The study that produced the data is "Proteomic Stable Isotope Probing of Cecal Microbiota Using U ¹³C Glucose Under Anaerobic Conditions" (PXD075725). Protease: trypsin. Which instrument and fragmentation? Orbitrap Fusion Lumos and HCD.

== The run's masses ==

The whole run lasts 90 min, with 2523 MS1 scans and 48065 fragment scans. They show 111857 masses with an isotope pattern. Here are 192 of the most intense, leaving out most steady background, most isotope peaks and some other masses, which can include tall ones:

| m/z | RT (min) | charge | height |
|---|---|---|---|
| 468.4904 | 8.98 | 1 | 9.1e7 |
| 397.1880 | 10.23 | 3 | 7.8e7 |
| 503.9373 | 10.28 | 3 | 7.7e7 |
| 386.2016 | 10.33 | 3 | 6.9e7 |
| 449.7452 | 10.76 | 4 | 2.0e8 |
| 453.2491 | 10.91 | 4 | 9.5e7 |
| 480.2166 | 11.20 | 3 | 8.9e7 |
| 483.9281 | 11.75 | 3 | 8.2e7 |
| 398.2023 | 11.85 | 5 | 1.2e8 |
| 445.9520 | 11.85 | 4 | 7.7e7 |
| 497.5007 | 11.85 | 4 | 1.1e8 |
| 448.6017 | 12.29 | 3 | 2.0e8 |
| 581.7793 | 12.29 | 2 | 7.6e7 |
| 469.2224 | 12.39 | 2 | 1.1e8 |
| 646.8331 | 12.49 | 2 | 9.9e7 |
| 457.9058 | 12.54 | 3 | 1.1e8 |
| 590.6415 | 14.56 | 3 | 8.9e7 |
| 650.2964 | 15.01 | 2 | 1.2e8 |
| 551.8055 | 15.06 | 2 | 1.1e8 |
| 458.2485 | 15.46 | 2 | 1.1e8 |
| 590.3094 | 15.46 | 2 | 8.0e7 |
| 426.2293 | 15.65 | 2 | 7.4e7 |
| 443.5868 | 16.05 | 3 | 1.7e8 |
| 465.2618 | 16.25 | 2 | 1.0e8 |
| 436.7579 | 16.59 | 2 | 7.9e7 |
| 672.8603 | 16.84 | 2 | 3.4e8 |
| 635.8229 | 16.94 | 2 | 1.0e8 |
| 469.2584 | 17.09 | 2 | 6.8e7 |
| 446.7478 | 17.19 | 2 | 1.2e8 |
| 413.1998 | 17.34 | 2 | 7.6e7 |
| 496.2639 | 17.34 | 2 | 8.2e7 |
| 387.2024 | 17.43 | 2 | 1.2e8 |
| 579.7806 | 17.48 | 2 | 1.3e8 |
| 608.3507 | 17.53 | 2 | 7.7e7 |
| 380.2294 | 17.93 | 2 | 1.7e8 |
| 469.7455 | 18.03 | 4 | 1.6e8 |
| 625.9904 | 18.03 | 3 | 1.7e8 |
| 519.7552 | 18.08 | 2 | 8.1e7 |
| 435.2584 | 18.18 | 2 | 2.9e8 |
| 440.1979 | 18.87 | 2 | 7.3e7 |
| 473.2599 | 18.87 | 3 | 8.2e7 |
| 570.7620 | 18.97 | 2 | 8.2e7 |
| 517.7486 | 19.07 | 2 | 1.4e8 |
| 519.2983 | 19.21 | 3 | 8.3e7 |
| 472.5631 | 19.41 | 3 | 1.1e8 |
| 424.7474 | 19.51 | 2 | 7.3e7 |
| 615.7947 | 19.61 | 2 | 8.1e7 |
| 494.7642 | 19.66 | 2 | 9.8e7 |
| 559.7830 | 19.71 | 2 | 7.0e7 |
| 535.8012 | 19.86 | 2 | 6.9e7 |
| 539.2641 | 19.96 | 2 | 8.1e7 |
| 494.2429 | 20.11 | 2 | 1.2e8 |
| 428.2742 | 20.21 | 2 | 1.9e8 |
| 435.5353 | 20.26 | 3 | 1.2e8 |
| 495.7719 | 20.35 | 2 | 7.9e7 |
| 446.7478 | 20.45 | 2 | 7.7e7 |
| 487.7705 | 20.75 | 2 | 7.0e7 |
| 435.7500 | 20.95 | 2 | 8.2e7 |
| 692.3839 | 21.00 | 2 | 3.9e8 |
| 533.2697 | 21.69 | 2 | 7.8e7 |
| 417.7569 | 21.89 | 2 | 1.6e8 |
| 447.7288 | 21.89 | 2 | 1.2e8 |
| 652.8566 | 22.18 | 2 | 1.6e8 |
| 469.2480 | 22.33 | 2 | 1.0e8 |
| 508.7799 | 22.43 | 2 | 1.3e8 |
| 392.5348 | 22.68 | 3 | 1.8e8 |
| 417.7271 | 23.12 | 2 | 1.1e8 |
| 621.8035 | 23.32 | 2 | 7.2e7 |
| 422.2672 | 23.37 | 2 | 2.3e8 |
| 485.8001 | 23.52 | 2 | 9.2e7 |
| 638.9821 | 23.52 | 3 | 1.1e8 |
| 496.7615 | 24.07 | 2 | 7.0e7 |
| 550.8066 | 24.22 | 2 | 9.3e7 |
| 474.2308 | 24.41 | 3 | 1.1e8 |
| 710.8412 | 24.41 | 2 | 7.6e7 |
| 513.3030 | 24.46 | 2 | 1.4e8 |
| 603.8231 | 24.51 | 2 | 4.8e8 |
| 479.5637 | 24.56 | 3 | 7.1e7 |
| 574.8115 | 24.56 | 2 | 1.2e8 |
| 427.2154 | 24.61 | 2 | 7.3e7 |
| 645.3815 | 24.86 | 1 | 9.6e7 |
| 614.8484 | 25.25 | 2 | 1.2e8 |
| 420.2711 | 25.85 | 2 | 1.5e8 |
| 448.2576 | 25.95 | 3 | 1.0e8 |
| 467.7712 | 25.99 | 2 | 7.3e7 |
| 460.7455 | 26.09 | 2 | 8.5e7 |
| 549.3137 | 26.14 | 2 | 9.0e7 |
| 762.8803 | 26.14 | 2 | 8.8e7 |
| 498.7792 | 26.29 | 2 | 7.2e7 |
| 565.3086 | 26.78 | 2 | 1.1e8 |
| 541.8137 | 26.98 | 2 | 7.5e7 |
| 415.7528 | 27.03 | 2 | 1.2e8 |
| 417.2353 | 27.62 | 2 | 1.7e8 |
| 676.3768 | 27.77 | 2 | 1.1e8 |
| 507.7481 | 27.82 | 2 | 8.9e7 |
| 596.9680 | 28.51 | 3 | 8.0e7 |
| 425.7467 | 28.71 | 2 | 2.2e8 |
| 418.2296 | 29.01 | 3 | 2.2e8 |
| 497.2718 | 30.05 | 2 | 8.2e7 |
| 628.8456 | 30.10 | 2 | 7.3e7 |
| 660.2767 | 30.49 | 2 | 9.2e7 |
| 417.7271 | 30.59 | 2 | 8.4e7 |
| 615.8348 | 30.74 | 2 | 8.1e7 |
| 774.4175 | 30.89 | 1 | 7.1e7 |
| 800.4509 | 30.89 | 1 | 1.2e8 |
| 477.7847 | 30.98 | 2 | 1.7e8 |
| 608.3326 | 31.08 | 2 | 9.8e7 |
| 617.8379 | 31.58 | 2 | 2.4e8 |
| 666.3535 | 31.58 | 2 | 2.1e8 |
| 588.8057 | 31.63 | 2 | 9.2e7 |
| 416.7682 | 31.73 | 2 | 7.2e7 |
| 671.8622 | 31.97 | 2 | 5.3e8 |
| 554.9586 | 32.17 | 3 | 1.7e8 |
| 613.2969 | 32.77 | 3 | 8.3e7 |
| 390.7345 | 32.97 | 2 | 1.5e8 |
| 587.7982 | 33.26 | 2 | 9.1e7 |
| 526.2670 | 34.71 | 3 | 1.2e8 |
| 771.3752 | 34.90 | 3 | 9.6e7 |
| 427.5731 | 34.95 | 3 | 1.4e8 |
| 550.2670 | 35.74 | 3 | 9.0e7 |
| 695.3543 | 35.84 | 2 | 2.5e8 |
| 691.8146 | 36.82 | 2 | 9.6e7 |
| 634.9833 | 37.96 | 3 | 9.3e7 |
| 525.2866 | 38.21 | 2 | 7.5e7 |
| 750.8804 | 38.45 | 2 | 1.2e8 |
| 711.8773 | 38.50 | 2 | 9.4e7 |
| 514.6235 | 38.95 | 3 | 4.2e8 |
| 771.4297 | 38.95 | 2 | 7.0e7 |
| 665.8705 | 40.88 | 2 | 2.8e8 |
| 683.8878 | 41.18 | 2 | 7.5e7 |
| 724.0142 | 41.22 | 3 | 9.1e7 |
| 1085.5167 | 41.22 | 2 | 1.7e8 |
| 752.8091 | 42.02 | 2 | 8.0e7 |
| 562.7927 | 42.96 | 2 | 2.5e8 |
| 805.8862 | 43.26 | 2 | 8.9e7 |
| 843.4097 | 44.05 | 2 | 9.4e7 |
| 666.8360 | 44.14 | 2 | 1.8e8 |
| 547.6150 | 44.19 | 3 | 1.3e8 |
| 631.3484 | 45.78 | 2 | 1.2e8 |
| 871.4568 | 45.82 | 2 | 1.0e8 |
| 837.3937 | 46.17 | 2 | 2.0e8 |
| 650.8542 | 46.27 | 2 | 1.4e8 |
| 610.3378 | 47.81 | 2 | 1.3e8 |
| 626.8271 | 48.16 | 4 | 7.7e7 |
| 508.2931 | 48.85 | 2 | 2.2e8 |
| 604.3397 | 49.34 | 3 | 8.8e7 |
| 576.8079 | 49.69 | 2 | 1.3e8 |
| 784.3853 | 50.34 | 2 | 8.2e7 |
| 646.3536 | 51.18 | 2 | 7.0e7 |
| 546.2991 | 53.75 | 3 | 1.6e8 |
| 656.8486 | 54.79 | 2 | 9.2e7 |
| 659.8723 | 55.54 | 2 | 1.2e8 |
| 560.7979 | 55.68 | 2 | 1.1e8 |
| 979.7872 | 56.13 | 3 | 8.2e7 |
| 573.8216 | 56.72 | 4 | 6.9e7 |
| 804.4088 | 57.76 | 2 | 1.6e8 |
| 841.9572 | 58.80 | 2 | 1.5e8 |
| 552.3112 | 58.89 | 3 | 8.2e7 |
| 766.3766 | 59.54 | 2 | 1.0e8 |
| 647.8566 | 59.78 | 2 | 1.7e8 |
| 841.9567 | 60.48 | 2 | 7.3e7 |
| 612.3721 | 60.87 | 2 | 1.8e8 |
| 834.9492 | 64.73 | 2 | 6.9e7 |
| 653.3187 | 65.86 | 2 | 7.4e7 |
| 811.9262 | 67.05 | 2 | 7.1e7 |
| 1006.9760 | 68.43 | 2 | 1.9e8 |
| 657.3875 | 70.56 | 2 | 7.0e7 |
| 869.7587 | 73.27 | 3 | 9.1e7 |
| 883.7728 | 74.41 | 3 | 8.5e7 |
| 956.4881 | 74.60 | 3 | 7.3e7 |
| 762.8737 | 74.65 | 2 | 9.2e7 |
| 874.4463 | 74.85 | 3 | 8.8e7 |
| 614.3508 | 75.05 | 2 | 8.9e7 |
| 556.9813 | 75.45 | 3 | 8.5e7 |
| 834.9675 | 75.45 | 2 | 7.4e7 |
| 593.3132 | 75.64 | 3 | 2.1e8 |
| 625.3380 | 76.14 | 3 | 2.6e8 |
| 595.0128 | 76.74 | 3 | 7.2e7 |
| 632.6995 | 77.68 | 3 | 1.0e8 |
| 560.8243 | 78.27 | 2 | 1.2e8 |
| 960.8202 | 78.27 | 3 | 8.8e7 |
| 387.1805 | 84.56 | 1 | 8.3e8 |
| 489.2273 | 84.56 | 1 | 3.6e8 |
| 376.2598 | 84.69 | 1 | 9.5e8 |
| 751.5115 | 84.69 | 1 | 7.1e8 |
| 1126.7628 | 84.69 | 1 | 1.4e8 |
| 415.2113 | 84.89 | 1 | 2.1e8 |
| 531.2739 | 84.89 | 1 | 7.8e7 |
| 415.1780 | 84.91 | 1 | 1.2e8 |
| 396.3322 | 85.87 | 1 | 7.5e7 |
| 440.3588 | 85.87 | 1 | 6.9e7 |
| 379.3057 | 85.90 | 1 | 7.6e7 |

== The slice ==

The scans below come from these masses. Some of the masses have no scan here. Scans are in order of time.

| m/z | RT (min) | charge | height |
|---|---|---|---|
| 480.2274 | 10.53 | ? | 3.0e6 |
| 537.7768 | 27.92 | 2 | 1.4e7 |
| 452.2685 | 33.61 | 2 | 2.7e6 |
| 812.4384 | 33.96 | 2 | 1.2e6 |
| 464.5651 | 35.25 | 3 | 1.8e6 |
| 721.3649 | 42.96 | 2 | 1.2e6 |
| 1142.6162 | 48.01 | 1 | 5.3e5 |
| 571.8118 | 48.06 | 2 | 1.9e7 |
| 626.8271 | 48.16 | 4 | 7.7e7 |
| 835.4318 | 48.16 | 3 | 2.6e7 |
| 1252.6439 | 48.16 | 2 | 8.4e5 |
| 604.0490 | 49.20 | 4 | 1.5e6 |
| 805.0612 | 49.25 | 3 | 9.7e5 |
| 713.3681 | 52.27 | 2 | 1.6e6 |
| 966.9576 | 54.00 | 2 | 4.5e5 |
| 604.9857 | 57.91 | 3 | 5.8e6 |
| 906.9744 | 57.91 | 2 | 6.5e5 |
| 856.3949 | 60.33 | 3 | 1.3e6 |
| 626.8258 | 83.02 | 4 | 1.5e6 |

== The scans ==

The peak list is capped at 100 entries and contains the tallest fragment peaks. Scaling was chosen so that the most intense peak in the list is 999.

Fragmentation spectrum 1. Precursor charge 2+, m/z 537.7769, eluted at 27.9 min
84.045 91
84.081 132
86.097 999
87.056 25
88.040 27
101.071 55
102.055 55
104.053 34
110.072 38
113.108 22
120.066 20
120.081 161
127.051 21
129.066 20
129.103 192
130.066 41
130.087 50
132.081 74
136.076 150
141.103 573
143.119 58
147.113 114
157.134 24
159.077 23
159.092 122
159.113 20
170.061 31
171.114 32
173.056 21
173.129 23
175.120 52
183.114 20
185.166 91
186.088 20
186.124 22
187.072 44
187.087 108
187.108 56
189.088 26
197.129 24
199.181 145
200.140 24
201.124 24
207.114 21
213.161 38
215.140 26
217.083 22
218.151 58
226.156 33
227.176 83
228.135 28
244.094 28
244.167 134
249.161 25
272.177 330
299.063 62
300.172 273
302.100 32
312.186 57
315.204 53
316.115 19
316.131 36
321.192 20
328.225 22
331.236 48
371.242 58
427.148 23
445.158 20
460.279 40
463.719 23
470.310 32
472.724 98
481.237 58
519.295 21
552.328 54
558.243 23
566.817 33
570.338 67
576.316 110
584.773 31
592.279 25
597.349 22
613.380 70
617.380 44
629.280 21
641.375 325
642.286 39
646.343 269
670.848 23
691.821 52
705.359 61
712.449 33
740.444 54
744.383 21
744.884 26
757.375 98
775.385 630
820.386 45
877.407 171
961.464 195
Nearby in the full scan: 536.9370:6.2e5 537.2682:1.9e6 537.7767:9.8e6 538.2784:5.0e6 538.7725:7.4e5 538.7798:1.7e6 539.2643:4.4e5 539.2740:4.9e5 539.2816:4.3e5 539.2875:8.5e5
Fragment matches: 84.045: immonium E-H2O | 84.081: immonium K-NH3 | 86.097: immonium L/I | 102.055: immonium E | 129.103: y1-H2O | 130.087: y1-NH3 | 147.113: y1 | 159.077: EG-CO internal | 159.092: immonium W | 187.072: EG internal | 200.140: y2-H2O | 201.124: y2-NH3 | 218.151: y2 | 272.177: a2 | 300.172: b2 | 316.115: EGE internal | 316.131: WE internal | 331.236: y3 | 445.158: EGEE internal | 460.279: y4 | 472.724: y8-NH3(2+) | 481.237: y8(2+) | 646.343: y6 | 757.375: y7-H2O | 775.385: y7 | 961.464: y8
Peptide matches:
1) IWEGEELAK (0.99)

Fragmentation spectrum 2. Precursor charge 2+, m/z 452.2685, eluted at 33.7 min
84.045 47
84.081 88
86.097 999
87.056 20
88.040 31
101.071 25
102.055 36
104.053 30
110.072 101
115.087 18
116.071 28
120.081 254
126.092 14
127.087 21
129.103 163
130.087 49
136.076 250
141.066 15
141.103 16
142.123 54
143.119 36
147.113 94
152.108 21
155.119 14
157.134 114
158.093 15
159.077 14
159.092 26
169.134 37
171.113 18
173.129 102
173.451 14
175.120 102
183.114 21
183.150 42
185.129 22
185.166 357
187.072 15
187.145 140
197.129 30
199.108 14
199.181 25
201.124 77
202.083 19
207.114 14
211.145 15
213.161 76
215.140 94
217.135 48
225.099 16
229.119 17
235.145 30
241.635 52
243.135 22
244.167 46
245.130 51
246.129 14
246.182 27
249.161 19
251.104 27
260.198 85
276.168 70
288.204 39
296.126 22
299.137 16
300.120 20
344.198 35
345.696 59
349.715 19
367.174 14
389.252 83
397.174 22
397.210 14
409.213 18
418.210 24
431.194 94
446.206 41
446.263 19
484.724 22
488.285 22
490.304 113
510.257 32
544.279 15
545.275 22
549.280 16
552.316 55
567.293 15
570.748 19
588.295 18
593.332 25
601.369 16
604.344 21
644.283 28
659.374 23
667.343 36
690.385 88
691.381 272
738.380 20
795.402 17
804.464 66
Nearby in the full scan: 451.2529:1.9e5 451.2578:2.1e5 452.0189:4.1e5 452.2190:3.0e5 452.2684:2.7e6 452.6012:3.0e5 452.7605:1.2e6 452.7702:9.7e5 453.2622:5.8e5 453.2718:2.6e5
Fragment matches: 84.081: immonium K-NH3 | 86.097: immonium L/I | 87.056: immonium N | 120.081: immonium F | 129.103: y1-H2O | 130.087: y1-NH3 | 147.113: y1 | 173.129: LS-CO internal | 183.114: LS-H2O internal | 185.166: a2 | 201.124: LS internal | 202.083: SN internal | 213.161: b2 | 217.135: PF-CO internal | 245.130: PF internal | 246.182: y2 | 299.137: SNP internal | 344.198: PFV internal | 397.210: b4-NH3 | 446.206: SNPF internal | 490.304: y4 | 604.344: y5 | 691.381: y6 | 804.464: y7
Peptide matches:
1) VLSNPFVK (0.85)
2) another sequence or form (0.15)

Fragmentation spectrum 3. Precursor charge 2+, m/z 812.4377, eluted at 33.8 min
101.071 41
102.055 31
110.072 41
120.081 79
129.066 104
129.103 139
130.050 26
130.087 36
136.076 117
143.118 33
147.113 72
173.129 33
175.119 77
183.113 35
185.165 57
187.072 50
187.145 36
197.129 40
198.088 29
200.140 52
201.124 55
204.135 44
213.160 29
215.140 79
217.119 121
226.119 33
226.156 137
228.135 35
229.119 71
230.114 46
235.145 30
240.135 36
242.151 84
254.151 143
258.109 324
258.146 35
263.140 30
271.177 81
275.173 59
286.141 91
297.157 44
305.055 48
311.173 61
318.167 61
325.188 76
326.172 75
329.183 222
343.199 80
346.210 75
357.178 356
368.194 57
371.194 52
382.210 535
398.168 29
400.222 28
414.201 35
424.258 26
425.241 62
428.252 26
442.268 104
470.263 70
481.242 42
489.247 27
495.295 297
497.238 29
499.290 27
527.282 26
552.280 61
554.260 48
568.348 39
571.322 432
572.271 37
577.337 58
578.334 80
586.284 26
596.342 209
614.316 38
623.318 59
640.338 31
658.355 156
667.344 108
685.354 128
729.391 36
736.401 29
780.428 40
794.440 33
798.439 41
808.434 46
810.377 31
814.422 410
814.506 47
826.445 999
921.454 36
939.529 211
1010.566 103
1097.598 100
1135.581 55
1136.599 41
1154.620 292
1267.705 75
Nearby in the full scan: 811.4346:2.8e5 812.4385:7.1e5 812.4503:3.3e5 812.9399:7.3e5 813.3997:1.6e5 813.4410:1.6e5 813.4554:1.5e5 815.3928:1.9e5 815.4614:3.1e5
Fragment matches: 101.071: a2 | 102.055: immonium E | 129.066: b2 | 129.103: y1-H2O | 130.087: y1-NH3 | 147.113: y1 | 185.165: VI-CO internal | 187.072: GE internal | 201.124: EV-CO internal | 204.135: y2 | 213.160: VI internal | 226.119: PGA internal | 229.119: EV internal | 230.114: a3 | 258.109: b3 | 258.146: y3-NH3 | 275.173: y3 | 286.141: GEV internal | 297.157: PGAA internal | 329.183: y4-NH3 | 346.210: y4 | 357.178: b4 | 368.194: PGAAA internal | 400.222: y5-NH3 | 442.268: a5 | 470.263: b5 | 481.242: PASPGA internal | 499.290: a6 | 527.282: b6 | 571.322: y7 | 614.316: b7 | 640.338: y8-H2O | 658.355: y8 | 667.344: b8-H2O | 685.354: b8 | 729.391: y9 | 780.428: b9-H2O | 798.439: b9 | 808.434: y10-H2O | 826.445: y10 | 939.529: y11 | 1010.566: y12 | 1097.598: y13 | 1154.620: y14 | 1267.705: y15
Peptide matches:
1) AGEVIGSALPASPGAAAGK (0.99)

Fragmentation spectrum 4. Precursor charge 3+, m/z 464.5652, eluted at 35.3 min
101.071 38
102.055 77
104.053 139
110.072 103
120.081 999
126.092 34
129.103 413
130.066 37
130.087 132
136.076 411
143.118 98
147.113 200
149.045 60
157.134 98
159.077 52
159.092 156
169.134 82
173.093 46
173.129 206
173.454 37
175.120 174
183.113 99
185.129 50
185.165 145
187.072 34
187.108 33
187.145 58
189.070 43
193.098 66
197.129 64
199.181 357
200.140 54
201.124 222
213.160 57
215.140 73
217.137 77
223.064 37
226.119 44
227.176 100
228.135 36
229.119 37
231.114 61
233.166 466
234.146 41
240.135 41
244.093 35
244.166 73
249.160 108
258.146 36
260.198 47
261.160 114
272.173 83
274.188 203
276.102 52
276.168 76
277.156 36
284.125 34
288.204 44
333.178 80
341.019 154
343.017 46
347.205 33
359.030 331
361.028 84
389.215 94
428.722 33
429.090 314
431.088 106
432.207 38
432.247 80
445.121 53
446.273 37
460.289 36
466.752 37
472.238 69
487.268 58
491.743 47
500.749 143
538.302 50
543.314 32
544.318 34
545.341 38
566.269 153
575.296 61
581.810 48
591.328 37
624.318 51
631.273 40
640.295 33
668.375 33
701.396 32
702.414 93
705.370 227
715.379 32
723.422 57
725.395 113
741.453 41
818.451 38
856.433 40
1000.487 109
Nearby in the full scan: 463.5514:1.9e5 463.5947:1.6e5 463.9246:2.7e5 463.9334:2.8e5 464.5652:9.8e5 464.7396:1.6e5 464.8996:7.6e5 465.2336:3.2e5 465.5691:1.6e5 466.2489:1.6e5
Fragment matches: 102.055: immonium E | 104.053: immonium M | 110.072: immonium H | 120.081: immonium F | 129.103: y1-H2O | 130.087: y1-NH3 | 147.113: y1 | 233.166: a2 | 258.146: y2-H2O | 261.160: b2 | 276.102: MGS internal | 333.178: y3 | 428.722: y8(2+) | 432.247: y4 | 472.238: y9(2+) | 491.743: y10-H2O(2+) | 500.749: y10(2+) | 566.269: y11(2+) | 668.375: y6 | 725.395: y7 | 856.433: y8 | 1000.487: y10
Peptide matches:
1) FLMGSMGHVVGEK (0.99)

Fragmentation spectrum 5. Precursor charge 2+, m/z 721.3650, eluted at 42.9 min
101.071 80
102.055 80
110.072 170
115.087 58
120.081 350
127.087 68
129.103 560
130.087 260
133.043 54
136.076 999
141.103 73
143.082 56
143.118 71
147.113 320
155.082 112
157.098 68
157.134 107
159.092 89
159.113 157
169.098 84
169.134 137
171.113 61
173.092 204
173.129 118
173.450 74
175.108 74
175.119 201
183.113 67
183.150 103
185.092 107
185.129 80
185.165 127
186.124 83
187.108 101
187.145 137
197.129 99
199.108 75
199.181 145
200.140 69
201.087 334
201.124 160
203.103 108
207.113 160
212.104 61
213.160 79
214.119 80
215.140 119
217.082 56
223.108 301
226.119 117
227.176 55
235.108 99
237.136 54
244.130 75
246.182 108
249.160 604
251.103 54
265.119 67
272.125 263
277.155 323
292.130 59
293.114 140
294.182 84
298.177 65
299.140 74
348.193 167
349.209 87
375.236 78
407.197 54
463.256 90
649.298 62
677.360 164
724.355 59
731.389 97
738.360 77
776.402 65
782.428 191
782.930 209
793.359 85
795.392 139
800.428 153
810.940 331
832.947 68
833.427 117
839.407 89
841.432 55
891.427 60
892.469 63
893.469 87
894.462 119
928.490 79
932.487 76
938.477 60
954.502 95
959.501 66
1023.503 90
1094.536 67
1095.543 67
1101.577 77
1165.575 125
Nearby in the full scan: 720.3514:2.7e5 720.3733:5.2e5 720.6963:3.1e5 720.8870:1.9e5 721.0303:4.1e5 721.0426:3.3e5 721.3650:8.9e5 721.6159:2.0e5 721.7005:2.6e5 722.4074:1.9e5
Fragment matches: 102.055: immonium E | 129.103: y1-H2O | 130.087: y1-NH3 | 136.076: immonium Y | 147.113: y1 | 249.160: a2 | 272.125: AAE internal | 277.155: b2 | 348.193: b3 | 349.209: y3 | 724.355: y6 | 731.389: y7-CH4SO | 795.392: y7 | 894.462: y8 | 959.501: y9-CH4SO | 1023.503: y9 | 1094.536: y10 | 1095.543: y10 isotope | 1101.577: y11-CH4SO | 1165.575: y11
Peptide matches:
1) LYAAEVAM[Oxidation]EVTTK (0.99)

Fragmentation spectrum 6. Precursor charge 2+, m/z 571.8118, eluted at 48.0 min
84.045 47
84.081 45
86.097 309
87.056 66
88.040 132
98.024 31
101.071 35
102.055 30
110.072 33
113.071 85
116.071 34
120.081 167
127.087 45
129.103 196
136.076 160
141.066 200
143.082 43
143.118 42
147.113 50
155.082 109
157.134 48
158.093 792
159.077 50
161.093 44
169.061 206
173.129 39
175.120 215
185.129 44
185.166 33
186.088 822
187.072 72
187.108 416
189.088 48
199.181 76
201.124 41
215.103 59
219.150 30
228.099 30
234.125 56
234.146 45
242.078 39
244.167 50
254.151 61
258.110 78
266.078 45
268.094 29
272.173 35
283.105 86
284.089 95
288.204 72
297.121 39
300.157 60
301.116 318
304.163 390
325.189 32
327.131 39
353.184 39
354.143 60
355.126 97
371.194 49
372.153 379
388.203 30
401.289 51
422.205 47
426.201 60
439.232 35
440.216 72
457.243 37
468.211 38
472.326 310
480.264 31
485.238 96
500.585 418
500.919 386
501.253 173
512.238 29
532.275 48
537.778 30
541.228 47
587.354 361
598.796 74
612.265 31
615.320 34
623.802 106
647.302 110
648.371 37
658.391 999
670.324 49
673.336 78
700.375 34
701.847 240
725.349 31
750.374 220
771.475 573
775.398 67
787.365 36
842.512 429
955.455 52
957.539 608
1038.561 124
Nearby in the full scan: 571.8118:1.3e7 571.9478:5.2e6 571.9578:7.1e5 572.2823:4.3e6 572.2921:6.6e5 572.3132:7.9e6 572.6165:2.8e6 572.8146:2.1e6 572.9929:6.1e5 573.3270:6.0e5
Fragment matches: 86.097: immonium L/I | 87.056: a1 | 88.040: immonium D | 157.134: AL-CO internal | 158.093: a2 | 159.077: AD-CO internal | 169.061: b2-NH3 | 175.120: y1 | 185.129: AL internal | 186.088: b2 | 187.072: AD internal | 258.110: ADA internal | 283.105: b3-H2O | 284.089: b3-NH3 | 288.204: y2 | 300.157: DAL internal | 301.116: b3 | 354.143: b4-H2O | 355.126: b4-NH3 | 371.194: ADAL internal | 372.153: b4 | 401.289: y3 | 457.243: a5 | 468.211: b5-NH3 | 472.326: y4 | 485.238: b5 | 587.354: y5 | 658.391: y6 | 771.475: y7 | 842.512: y8 | 957.539: y9
Peptide matches:
1) NADALADALIR (0.99)

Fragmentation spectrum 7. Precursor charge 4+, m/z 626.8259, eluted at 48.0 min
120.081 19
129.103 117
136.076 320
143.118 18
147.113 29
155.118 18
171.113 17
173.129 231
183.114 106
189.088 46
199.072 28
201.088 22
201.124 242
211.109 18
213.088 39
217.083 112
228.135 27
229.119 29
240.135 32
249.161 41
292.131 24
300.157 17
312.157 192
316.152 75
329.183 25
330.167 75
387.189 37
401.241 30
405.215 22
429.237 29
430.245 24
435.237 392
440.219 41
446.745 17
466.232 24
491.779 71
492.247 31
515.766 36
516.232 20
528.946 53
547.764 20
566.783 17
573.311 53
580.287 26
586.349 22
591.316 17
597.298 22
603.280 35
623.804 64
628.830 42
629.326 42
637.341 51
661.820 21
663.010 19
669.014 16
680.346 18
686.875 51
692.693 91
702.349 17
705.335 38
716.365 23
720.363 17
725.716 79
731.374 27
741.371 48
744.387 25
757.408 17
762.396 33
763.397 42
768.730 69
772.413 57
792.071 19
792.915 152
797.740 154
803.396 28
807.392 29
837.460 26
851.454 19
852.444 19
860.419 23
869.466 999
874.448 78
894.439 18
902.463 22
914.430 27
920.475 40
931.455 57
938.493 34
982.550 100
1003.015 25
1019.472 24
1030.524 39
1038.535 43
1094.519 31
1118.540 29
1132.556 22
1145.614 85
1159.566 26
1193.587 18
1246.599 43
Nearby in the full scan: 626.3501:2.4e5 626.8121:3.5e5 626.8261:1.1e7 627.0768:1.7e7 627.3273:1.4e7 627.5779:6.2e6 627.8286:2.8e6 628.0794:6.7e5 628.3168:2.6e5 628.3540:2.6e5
Fragment matches: 129.103: y1-H2O | 136.076: immonium Y | 143.118: VA-CO internal | 147.113: y1 | 171.113: VA internal | 173.129: a2 | 183.114: b2-H2O | 189.088: SE-CO internal | 199.072: SE-H2O internal | 201.088: AE internal | 201.124: b2 | 211.109: EV-H2O internal | 213.088: PD internal | 217.083: SE internal | 228.135: VQ internal | 229.119: EV internal | 292.131: QY internal | 300.157: EVA internal | 312.157: b3-H2O | 316.152: SEV internal | 329.183: AEK internal | 330.167: b3 | 387.189: SEVA internal | 401.241: a4 | 405.215: QYL internal | 429.237: b4 | 430.245: y3 | 435.237: y7(2+) | 440.219: PDVQ internal | 491.779: y8(2+) | 492.247: AEKY internal | 528.946: y13(3+) | 566.783: b10(2+) | 573.311: y9(2+) | 586.349: y4 | 603.280: PDVQY internal | 628.830: y10-NH3(2+) | 629.326: y10-NH3(2+) isotope | 637.341: y10(2+) | 669.014: y16(3+) | 680.346: b12(2+) | 686.875: y11(2+) | 692.693: y17(3+) | 716.365: PDVQYL internal | 725.716: y18(3+) | 744.387: y12(2+) | 757.408: b7 | 768.730: y19(3+) | 772.413: y6 | 792.915: y13(2+) | 797.740: y20(3+) | 851.454: y7-H2O | 852.444: y7-NH3 | 869.466: y7 | 874.448: y14(2+) | 902.463: b8-H2O | 920.475: b8 | 938.493: y15(2+) | 982.550: y8 | 1003.015: y16(2+) | 1038.535: y17(2+) | 1132.556: b10 | 1145.614: y9
Peptide matches:
1) ISEVAEKYPDVQYLPGERPWK (0.99)

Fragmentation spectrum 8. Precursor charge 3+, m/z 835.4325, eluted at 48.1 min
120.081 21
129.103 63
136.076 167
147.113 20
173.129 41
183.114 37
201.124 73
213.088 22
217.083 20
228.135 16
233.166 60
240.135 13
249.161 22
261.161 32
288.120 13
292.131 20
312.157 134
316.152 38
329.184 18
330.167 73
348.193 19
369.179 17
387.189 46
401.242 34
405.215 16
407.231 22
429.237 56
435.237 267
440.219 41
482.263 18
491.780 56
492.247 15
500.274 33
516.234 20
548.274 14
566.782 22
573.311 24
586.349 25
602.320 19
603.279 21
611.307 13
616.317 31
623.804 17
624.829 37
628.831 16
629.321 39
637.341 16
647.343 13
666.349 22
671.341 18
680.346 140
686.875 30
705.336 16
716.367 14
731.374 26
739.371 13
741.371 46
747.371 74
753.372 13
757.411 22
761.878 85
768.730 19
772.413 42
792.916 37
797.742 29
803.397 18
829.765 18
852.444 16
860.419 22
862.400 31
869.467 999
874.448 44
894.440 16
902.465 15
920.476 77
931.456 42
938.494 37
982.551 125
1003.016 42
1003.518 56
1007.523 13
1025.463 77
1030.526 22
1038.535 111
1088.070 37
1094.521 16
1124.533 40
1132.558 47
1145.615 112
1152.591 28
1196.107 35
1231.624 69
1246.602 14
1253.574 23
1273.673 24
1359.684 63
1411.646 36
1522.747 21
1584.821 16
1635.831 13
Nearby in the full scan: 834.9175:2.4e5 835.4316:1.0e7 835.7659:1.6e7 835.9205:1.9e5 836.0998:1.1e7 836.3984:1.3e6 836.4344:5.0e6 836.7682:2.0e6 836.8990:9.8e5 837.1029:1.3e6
Same neutral mass as scan 7, at another charge and at about the same time. Recurring here: scan 7's y11(2+), y13(2+), y14(2+), y15(2+), y16(2+), y17(2+), y19(3+) and y20(3+).
Fragment matches: 129.103: y1-H2O | 136.076: immonium Y | 147.113: y1 | 173.129: a2 | 183.114: b2-H2O | 201.124: b2 | 213.088: PD internal | 217.083: SE internal | 228.135: VQ internal | 292.131: QY internal | 312.157: b3-H2O | 316.152: SEV internal | 329.184: AEK internal | 330.167: b3 | 387.189: SEVA internal | 401.242: a4 | 405.215: QYL internal | 429.237: b4 | 435.237: y7(2+) | 440.219: PDVQ internal | 482.263: b5-H2O | 491.780: y8(2+) | 492.247: AEKY internal | 500.274: b5 | 566.782: b10(2+) | 573.311: y9(2+) | 586.349: y4 | 603.279: PDVQY internal | 611.307: b6-H2O | 616.317: b11(2+) | 628.831: y10-NH3(2+) | 629.321: b6 | 637.341: y10(2+) | 671.341: b12-H2O(2+) | 680.346: b12(2+) | 686.875: y11(2+) | 716.367: PDVQYL internal | 753.372: b13-NH3(2+) | 757.411: b7 | 761.878: b13(2+) | 768.730: y19(3+) | 772.413: y6 | 792.916: y13(2+) | 797.742: y20(3+) | 829.765: prec-NH3(3+) | 852.444: y7-NH3 | 869.467: y7 | 874.448: y14(2+) | 902.465: b8-H2O | 920.476: b8 | 938.494: y15(2+) | 982.551: y8 | 1003.016: y16(2+) | 1003.518: y16(2+) isotope | 1038.535: y17(2+) | 1088.070: y18(2+) | 1132.558: b10 | 1145.615: y9 | 1152.591: y19(2+) | 1196.107: y20(2+) | 1231.624: b11 | 1273.673: y10 | 1359.684: b12 | 1522.747: b13 | 1584.821: y13 | 1635.831: b14
Peptide matches:
1) ISEVAEKYPDVQYLPGERPWK (0.99)
Probably co-isolated: IFSAEVYDPENPYK (2+, m/z 836.40): 261.161: b2 | 348.193: b3 | 407.231: y3 | 548.274: b5 | 647.343: b6 | 747.371: y6 | 862.400: y7 | 1025.463: y8 | 1124.533: y9 | 1253.574: y10 | 1411.646: y12

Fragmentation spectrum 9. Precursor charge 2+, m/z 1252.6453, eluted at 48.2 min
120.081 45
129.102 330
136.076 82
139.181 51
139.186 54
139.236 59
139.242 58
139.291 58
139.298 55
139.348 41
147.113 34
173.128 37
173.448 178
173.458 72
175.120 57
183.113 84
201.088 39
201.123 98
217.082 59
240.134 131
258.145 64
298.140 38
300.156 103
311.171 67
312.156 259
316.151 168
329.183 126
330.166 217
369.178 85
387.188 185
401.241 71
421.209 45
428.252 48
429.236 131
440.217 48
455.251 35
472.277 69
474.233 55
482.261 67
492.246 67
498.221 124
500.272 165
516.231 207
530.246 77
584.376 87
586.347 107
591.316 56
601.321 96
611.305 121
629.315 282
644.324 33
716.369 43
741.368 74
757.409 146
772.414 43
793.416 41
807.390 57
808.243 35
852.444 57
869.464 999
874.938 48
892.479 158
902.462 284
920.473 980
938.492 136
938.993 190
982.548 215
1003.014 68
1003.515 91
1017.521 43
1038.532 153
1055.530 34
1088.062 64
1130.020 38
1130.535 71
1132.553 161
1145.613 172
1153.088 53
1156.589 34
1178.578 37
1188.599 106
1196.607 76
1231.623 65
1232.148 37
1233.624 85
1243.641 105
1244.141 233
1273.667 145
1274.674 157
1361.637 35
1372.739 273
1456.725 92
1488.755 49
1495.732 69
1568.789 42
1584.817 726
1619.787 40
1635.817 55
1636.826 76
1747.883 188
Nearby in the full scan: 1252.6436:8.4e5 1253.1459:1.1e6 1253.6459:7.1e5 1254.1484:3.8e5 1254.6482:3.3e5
Same neutral mass as scan 8, in a different charge state and at about the same time. Recurring here: that scan's y8, y9, y10, y13, y15(2+), y16(2+), y17(2+) and y18(2+).
Fragment matches: 129.102: y1-H2O | 136.076: immonium Y | 147.113: y1 | 173.128: a2 | 183.113: b2-H2O | 201.088: AE internal | 201.123: b2 | 217.082: SE internal | 240.134: EK-H2O internal | 258.145: EK internal | 298.140: SEV-H2O internal | 300.156: EVA internal | 311.171: AEK-H2O internal | 312.156: b3-H2O | 316.151: SEV internal | 329.183: AEK internal | 330.166: b3 | 387.188: SEVA internal | 401.241: a4 | 421.209: EKY internal | 428.252: VAEK internal | 429.236: b4 | 440.217: PDVQ internal | 472.277: a5 | 482.261: b5-H2O | 492.246: AEKY internal | 500.272: b5 | 586.347: y4 | 601.321: a6 | 611.305: b6-H2O | 629.315: b6 | 757.409: b7 | 772.414: y6 | 852.444: y7-NH3 | 869.464: y7 | 892.479: a8 | 902.462: b8-H2O | 920.473: b8 | 938.492: y15(2+) | 938.993: y15(2+) isotope | 982.548: y8 | 1003.014: y16(2+) | 1003.515: y16(2+) isotope | 1017.521: b9 | 1038.532: y17(2+) | 1088.062: y18(2+) | 1132.553: b10 | 1145.613: y9 | 1231.623: b11 | 1243.641: prec-H2O(2+) | 1244.141: prec-NH3(2+) | 1273.667: y10 | 1274.674: y10 isotope | 1372.739: y11 | 1584.817: y13 | 1635.817: b14 | 1636.826: b14 isotope | 1747.883: y14
Peptide matches:
1) ISEVAEKYPDVQYLPGERPWK (0.99)

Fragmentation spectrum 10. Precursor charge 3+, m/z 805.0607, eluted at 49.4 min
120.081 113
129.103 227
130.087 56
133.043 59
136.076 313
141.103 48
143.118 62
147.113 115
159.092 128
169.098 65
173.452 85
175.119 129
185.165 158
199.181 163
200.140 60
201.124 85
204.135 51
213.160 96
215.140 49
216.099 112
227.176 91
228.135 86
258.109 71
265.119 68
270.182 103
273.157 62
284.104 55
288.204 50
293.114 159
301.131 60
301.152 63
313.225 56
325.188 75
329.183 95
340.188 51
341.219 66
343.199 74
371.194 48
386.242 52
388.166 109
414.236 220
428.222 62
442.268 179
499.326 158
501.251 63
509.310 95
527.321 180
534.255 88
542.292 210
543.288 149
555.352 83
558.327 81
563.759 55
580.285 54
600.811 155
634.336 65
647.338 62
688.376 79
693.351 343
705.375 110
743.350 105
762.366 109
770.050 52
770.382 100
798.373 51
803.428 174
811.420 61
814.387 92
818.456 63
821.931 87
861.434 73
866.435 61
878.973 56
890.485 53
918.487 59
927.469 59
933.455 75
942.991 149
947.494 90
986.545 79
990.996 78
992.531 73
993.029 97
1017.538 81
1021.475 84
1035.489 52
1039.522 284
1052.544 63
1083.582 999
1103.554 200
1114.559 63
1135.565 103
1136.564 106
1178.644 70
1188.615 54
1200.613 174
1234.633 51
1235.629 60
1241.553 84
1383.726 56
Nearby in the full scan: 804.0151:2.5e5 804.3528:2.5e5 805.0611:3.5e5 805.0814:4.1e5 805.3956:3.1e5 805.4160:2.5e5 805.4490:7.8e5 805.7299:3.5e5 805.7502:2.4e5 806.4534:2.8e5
Fragment matches: 120.081: immonium F | 133.043: immonium C(cam) | 136.076: immonium Y | 175.119: y1 | 542.292: y10-H2O(2+) | 563.759: b10(2+) | 634.336: y5 | 705.375: y6 | 798.373: b15(2+) | 818.456: y7 | 986.545: y9 | 1083.582: y10-H2O | 1114.559: y20(2+) | 1188.615: y11
Peptide matches:
1) ANYFAHHVDAVSDPALAVSIC[Carbamidomethyl]R (0.90)

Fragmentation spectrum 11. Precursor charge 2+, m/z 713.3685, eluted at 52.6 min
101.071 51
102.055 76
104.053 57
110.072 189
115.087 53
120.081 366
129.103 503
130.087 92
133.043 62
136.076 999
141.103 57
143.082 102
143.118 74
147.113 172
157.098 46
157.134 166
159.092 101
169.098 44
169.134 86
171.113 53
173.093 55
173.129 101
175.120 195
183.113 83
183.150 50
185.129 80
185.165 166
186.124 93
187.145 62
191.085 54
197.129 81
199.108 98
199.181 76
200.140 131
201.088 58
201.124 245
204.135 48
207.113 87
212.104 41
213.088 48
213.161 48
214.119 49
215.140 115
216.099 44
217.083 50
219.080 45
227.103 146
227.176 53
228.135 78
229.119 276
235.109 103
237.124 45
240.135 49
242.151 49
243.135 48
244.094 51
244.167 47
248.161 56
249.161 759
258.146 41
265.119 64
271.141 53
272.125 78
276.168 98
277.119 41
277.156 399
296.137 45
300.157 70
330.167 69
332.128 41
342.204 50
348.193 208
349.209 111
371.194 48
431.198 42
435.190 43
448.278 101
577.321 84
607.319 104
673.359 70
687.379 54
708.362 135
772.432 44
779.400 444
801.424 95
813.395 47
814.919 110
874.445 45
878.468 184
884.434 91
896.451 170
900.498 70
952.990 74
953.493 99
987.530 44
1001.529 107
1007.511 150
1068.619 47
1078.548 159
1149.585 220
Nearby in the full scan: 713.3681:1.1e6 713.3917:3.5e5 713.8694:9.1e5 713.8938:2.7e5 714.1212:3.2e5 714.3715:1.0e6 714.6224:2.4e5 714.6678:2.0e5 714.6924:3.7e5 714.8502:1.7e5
Relative to scan 5, this peptide measures about 15.99 Da lighter. Recurring here: that scan's b2, b3, y1 and y3. Shifted by that mass: scan 5's y6 to 708.362, y7 to 779.400, y8 to 878.468, y9 to 1007.511, y10 to 1078.548.
Fragment matches: 102.055: immonium E | 104.053: immonium M | 129.103: y1-H2O | 130.087: y1-NH3 | 136.076: immonium Y | 147.113: y1 | 248.161: y2 | 249.161: a2 | 272.125: AAE internal | 277.156: b2 | 300.157: AEV internal | 330.167: EVT internal | 332.128: AME internal | 348.193: b3 | 349.209: y3 | 371.194: AAEV internal | 431.198: EVAM internal | 435.190: YAAE internal | 448.278: y4 | 577.321: y5 | 708.362: y6 | 779.400: y7 | 878.468: y8 | 1007.511: y9 | 1078.548: y10 | 1149.585: y11
Peptide matches:
1) LYAAEVAMEVTTK (0.99)

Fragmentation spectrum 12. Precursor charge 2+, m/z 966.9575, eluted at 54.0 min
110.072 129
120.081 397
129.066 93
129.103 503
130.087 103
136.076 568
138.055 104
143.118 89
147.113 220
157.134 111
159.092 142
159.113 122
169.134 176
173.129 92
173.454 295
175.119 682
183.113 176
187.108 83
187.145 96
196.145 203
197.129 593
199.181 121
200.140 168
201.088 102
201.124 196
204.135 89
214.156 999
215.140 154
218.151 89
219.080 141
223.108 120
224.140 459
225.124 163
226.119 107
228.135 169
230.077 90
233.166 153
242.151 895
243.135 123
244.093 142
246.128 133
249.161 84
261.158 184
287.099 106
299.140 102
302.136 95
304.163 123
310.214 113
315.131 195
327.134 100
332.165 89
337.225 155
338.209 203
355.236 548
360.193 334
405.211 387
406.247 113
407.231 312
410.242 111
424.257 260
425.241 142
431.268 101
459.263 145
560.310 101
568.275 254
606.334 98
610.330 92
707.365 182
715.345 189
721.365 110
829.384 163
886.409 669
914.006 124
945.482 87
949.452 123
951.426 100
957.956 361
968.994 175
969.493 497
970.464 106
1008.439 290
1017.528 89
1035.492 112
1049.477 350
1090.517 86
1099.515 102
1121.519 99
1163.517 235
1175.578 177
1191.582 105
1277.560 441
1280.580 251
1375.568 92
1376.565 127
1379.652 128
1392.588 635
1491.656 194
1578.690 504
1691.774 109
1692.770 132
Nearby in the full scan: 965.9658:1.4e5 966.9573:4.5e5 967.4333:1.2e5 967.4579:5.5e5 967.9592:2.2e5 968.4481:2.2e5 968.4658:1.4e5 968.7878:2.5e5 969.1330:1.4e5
Fragment matches: 120.081: immonium F | 136.076: immonium Y | 159.113: SV-CO internal | 173.129: IS-CO internal | 175.119: y1 | 183.113: IS-H2O internal | 187.108: SV internal | 201.124: IS internal | 214.156: a2 | 224.140: b2-H2O | 225.124: b2-NH3 | 230.077: DN internal | 242.151: b2 | 302.136: SVD internal | 304.163: y2 | 337.225: b3-H2O | 338.209: b3-NH3 | 355.236: b3 | 405.211: y3 | 424.257: b4-H2O | 425.241: b4-NH3 | 568.275: y4 | 715.345: y5 | 829.384: y6 | 886.409: y7 | 957.956: prec-H2O(2+) | 1049.477: y8 | 1163.517: y9 | 1277.560: y10 | 1375.568: y11-NH3 | 1376.565: y11-NH3 isotope | 1392.588: y11 | 1491.656: y12 | 1578.690: y13 | 1691.774: y14 | 1692.770: y14 isotope
Peptide matches:
1) QLISVDNNYGNFYTER (0.99)

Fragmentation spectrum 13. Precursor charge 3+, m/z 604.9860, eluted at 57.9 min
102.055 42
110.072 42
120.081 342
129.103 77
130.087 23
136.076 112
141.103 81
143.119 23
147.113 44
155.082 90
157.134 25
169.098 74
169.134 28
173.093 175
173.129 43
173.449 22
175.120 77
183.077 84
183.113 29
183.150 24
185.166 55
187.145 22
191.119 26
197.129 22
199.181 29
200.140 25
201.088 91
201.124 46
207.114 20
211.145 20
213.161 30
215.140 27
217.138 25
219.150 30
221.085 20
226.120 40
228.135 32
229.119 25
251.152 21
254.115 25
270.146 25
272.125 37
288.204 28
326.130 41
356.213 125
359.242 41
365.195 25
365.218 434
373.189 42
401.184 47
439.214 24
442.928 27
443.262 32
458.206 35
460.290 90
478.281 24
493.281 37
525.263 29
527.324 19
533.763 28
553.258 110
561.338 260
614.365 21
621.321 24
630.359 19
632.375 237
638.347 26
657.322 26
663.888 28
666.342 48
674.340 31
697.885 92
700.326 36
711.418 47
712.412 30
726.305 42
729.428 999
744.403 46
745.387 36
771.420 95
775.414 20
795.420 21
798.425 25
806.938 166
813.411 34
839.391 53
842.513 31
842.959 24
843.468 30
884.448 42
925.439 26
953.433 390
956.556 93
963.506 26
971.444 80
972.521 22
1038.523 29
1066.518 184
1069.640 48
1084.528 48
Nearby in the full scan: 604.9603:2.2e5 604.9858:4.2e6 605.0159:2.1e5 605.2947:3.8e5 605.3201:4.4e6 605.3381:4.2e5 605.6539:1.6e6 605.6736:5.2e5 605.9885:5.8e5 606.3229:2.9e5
Fragment matches: 102.055: a1 | 110.072: immonium H | 120.081: immonium F | 141.103: PA-CO internal | 169.098: PA internal | 173.093: a2 | 175.120: y1 | 183.077: b2-H2O | 183.150: IP-CO internal | 200.140: LN-CO internal | 201.088: b2 | 211.145: IP internal | 228.135: LN internal | 251.152: HL internal | 254.115: b3-H2O | 270.146: PAT internal | 272.125: b3 | 288.204: y2 | 326.130: GMH internal | 356.213: y7-H2O(2+) | 359.242: y3 | 365.195: HLN internal | 365.218: y7(2+) | 401.184: b4-H2O | 439.214: GMHL internal | 443.262: y4-NH3 | 458.206: b5-H2O | 460.290: y4 | 478.281: HLNI internal | 533.763: b10-H2O(2+) | 561.338: y5 | 614.365: y6-H2O | 632.375: y6 | 697.885: y13(2+) | 711.418: y7-H2O | 726.305: b7-H2O | 729.428: y7 | 771.420: y14(2+) | 798.425: y15-NH3(2+) | 806.938: y15(2+) | 839.391: b8-H2O | 842.513: y8 | 953.433: b9-H2O | 956.556: y9 | 971.444: b9 | 1066.518: b10-H2O | 1069.640: y10 | 1084.528: b10
Peptide matches:
1) EAAFGMHLNIPATTAIR (0.99)

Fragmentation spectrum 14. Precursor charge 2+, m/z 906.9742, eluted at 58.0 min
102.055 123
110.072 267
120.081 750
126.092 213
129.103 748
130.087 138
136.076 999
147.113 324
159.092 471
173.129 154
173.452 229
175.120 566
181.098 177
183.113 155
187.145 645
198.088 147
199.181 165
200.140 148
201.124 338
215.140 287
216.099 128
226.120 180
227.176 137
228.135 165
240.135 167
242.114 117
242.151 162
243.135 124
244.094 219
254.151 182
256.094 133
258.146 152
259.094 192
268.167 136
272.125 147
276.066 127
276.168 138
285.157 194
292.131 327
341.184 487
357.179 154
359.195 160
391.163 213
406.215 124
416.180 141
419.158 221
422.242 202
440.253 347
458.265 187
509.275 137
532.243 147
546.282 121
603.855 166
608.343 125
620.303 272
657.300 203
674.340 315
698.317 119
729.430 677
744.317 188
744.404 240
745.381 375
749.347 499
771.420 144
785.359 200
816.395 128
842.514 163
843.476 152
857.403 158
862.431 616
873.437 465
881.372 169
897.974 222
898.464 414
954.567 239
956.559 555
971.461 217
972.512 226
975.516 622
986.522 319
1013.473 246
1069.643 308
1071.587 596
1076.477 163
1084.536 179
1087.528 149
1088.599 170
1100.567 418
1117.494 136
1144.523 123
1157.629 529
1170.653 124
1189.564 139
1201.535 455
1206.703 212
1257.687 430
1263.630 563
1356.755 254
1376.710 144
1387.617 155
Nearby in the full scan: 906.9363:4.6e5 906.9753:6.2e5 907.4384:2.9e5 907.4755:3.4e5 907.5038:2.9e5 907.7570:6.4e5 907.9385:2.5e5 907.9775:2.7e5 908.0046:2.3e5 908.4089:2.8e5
Same neutral mass as scan 13, at another charge and at about the same time. Recurring here: scan 13's b3, b10, y1, y7, y8, y9, y10 and y14(2+).
Fragment matches: 102.055: a1 | 110.072: immonium H | 120.081: immonium F | 175.120: y1 | 272.125: b3 | 603.855: y11(2+) | 729.430: y7 | 744.317: b7 | 771.420: y14(2+) | 842.514: y8 | 857.403: b8 | 897.974: prec-H2O(2+) | 898.464: prec-NH3(2+) | 956.559: y9 | 1069.643: y10 | 1084.536: b10 | 1206.703: y11
Peptide matches:
1) EAAFGMHLNIPATTAIR (0.90)

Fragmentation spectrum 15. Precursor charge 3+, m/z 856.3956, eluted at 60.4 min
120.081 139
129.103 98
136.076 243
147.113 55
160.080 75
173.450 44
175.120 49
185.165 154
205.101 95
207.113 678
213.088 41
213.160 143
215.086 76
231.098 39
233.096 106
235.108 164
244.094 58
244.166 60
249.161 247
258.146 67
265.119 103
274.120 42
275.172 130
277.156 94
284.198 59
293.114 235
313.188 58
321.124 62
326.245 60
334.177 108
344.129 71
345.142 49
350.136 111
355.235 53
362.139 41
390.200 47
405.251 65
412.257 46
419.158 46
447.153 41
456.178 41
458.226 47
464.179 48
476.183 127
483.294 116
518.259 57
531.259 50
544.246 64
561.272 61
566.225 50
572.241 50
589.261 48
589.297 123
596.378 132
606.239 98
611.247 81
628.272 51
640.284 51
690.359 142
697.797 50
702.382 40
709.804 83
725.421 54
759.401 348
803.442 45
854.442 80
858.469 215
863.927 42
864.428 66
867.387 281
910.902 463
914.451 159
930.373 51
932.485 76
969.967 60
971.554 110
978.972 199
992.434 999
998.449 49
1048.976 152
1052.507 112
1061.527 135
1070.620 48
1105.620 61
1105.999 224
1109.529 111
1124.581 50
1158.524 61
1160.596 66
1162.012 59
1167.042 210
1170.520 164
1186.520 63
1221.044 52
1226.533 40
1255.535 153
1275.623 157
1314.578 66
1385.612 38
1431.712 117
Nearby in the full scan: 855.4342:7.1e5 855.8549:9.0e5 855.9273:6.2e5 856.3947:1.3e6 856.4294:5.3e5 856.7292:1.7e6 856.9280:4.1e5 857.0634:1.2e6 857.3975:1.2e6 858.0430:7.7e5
Fragment matches: 120.081: immonium F | 129.103: y1-H2O | 147.113: y1 | 207.113: a2 | 235.108: b2 | 258.146: y2-NH3 | 275.172: y2 | 313.188: IAQ internal | 350.136: b3 | 390.200: y3 | 447.153: b4-NH3 | 464.179: b4 | 518.259: y4 | 589.297: y5 | 611.247: b5 | 702.382: y6 | 759.401: y7 | 858.469: y8 | 863.927: y16(2+) | 864.428: y16(2+) isotope | 914.451: y17(2+) | 969.967: y18-H2O(2+) | 971.554: y9 | 978.972: y18(2+) | 1052.507: y19(2+) | 1070.620: y10 | 1109.529: y20(2+) | 1158.524: y21-NH3(2+) | 1167.042: y21(2+)
Peptide matches:
1) SFDNFETTDDHGMVIVGIAQDQK (0.99)

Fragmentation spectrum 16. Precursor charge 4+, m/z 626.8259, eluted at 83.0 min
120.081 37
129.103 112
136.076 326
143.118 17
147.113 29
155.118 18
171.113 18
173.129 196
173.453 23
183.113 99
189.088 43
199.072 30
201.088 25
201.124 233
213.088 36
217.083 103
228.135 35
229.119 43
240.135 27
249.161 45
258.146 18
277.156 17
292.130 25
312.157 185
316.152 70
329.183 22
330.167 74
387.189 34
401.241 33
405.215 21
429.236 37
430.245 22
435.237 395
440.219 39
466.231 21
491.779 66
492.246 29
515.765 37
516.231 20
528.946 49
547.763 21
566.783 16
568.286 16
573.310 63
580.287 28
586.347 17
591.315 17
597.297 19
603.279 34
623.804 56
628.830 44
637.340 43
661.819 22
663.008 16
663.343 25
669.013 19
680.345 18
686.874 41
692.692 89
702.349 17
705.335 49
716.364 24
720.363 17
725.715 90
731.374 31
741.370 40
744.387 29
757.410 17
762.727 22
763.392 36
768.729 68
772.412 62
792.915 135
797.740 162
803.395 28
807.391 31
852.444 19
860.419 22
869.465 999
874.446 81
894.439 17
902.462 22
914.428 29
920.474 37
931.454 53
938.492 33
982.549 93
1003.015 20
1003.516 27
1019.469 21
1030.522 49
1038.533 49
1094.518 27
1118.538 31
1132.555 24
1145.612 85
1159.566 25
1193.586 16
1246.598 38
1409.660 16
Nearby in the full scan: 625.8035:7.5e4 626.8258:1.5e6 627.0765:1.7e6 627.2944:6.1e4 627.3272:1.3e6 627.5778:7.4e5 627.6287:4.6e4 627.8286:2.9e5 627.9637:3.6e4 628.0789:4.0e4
Same precursor as scan 7, but 35 min later. Recurring here: that scan's y15(2+), y16(2+), y16(3+), y17(2+), y17(3+), y18(3+), y19(3+) and y20(3+).
Fragment matches: 129.103: y1-H2O | 136.076: immonium Y | 143.118: VA-CO internal | 147.113: y1 | 171.113: VA internal | 173.129: a2 | 183.113: b2-H2O | 189.088: SE-CO internal | 199.072: SE-H2O internal | 201.088: AE internal | 201.124: b2 | 213.088: PD internal | 217.083: SE internal | 228.135: VQ internal | 229.119: EV internal | 249.161: YL-CO internal | 258.146: y6(3+) | 277.156: YL internal | 292.130: QY internal | 312.157: b3-H2O | 316.152: SEV internal | 329.183: AEK internal | 330.167: b3 | 387.189: SEVA internal | 401.241: a4 | 405.215: QYL internal | 429.236: b4 | 430.245: y3 | 435.237: y7(2+) | 440.219: PDVQ internal | 491.779: y8(2+) | 492.246: AEKY internal | 528.946: y13(3+) | 566.783: b10(2+) | 573.310: y9(2+) | 586.347: y4 | 603.279: PDVQY internal | 628.830: y10-NH3(2+) | 637.340: y10(2+) | 669.013: y16(3+) | 680.345: b12(2+) | 686.874: y11(2+) | 692.692: y17(3+) | 716.364: PDVQYL internal | 725.715: y18(3+) | 744.387: y12(2+) | 757.410: b7 | 768.729: y19(3+) | 772.412: y6 | 792.915: y13(2+) | 797.740: y20(3+) | 852.444: y7-NH3 | 869.465: y7 | 874.446: y14(2+) | 902.462: b8-H2O | 920.474: b8 | 938.492: y15(2+) | 982.549: y8 | 1003.015: y16(2+) | 1003.516: y16(2+) isotope | 1038.533: y17(2+) | 1132.555: b10 | 1145.612: y9
Peptide matches:
1) ISEVAEKYPDVQYLPGERPWK (0.99)

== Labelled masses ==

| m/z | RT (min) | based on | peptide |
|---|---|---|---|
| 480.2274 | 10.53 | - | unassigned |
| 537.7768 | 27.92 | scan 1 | IWEGEELAK |
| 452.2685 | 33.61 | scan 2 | VLSNPFVK |
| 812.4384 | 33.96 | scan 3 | AGEVIGSALPASPGAAAGK |
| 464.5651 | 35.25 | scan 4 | FLMGSMGHVVGEK |
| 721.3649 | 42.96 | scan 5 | LYAAEVAM[Oxidation]EVTTK |
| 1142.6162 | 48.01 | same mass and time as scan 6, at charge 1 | NADALADALIR |
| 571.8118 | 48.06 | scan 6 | NADALADALIR |
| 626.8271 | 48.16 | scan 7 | ISEVAEKYPDVQYLPGERPWK |
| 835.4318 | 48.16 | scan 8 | ISEVAEKYPDVQYLPGERPWK |
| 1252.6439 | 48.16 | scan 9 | ISEVAEKYPDVQYLPGERPWK |
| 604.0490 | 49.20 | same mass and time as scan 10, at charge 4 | ANYFAHHVDAVSDPALAVSIC[Carbamidomethyl]R |
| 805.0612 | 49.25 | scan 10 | ANYFAHHVDAVSDPALAVSIC[Carbamidomethyl]R |
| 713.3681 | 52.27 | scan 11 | LYAAEVAMEVTTK |
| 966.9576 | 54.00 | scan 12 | QLISVDNNYGNFYTER |
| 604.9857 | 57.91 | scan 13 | EAAFGMHLNIPATTAIR |
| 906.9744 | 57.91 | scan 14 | EAAFGMHLNIPATTAIR |
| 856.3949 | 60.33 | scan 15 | SFDNFETTDDHGMVIVGIAQDQK |
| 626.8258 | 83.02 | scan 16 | ISEVAEKYPDVQYLPGERPWK |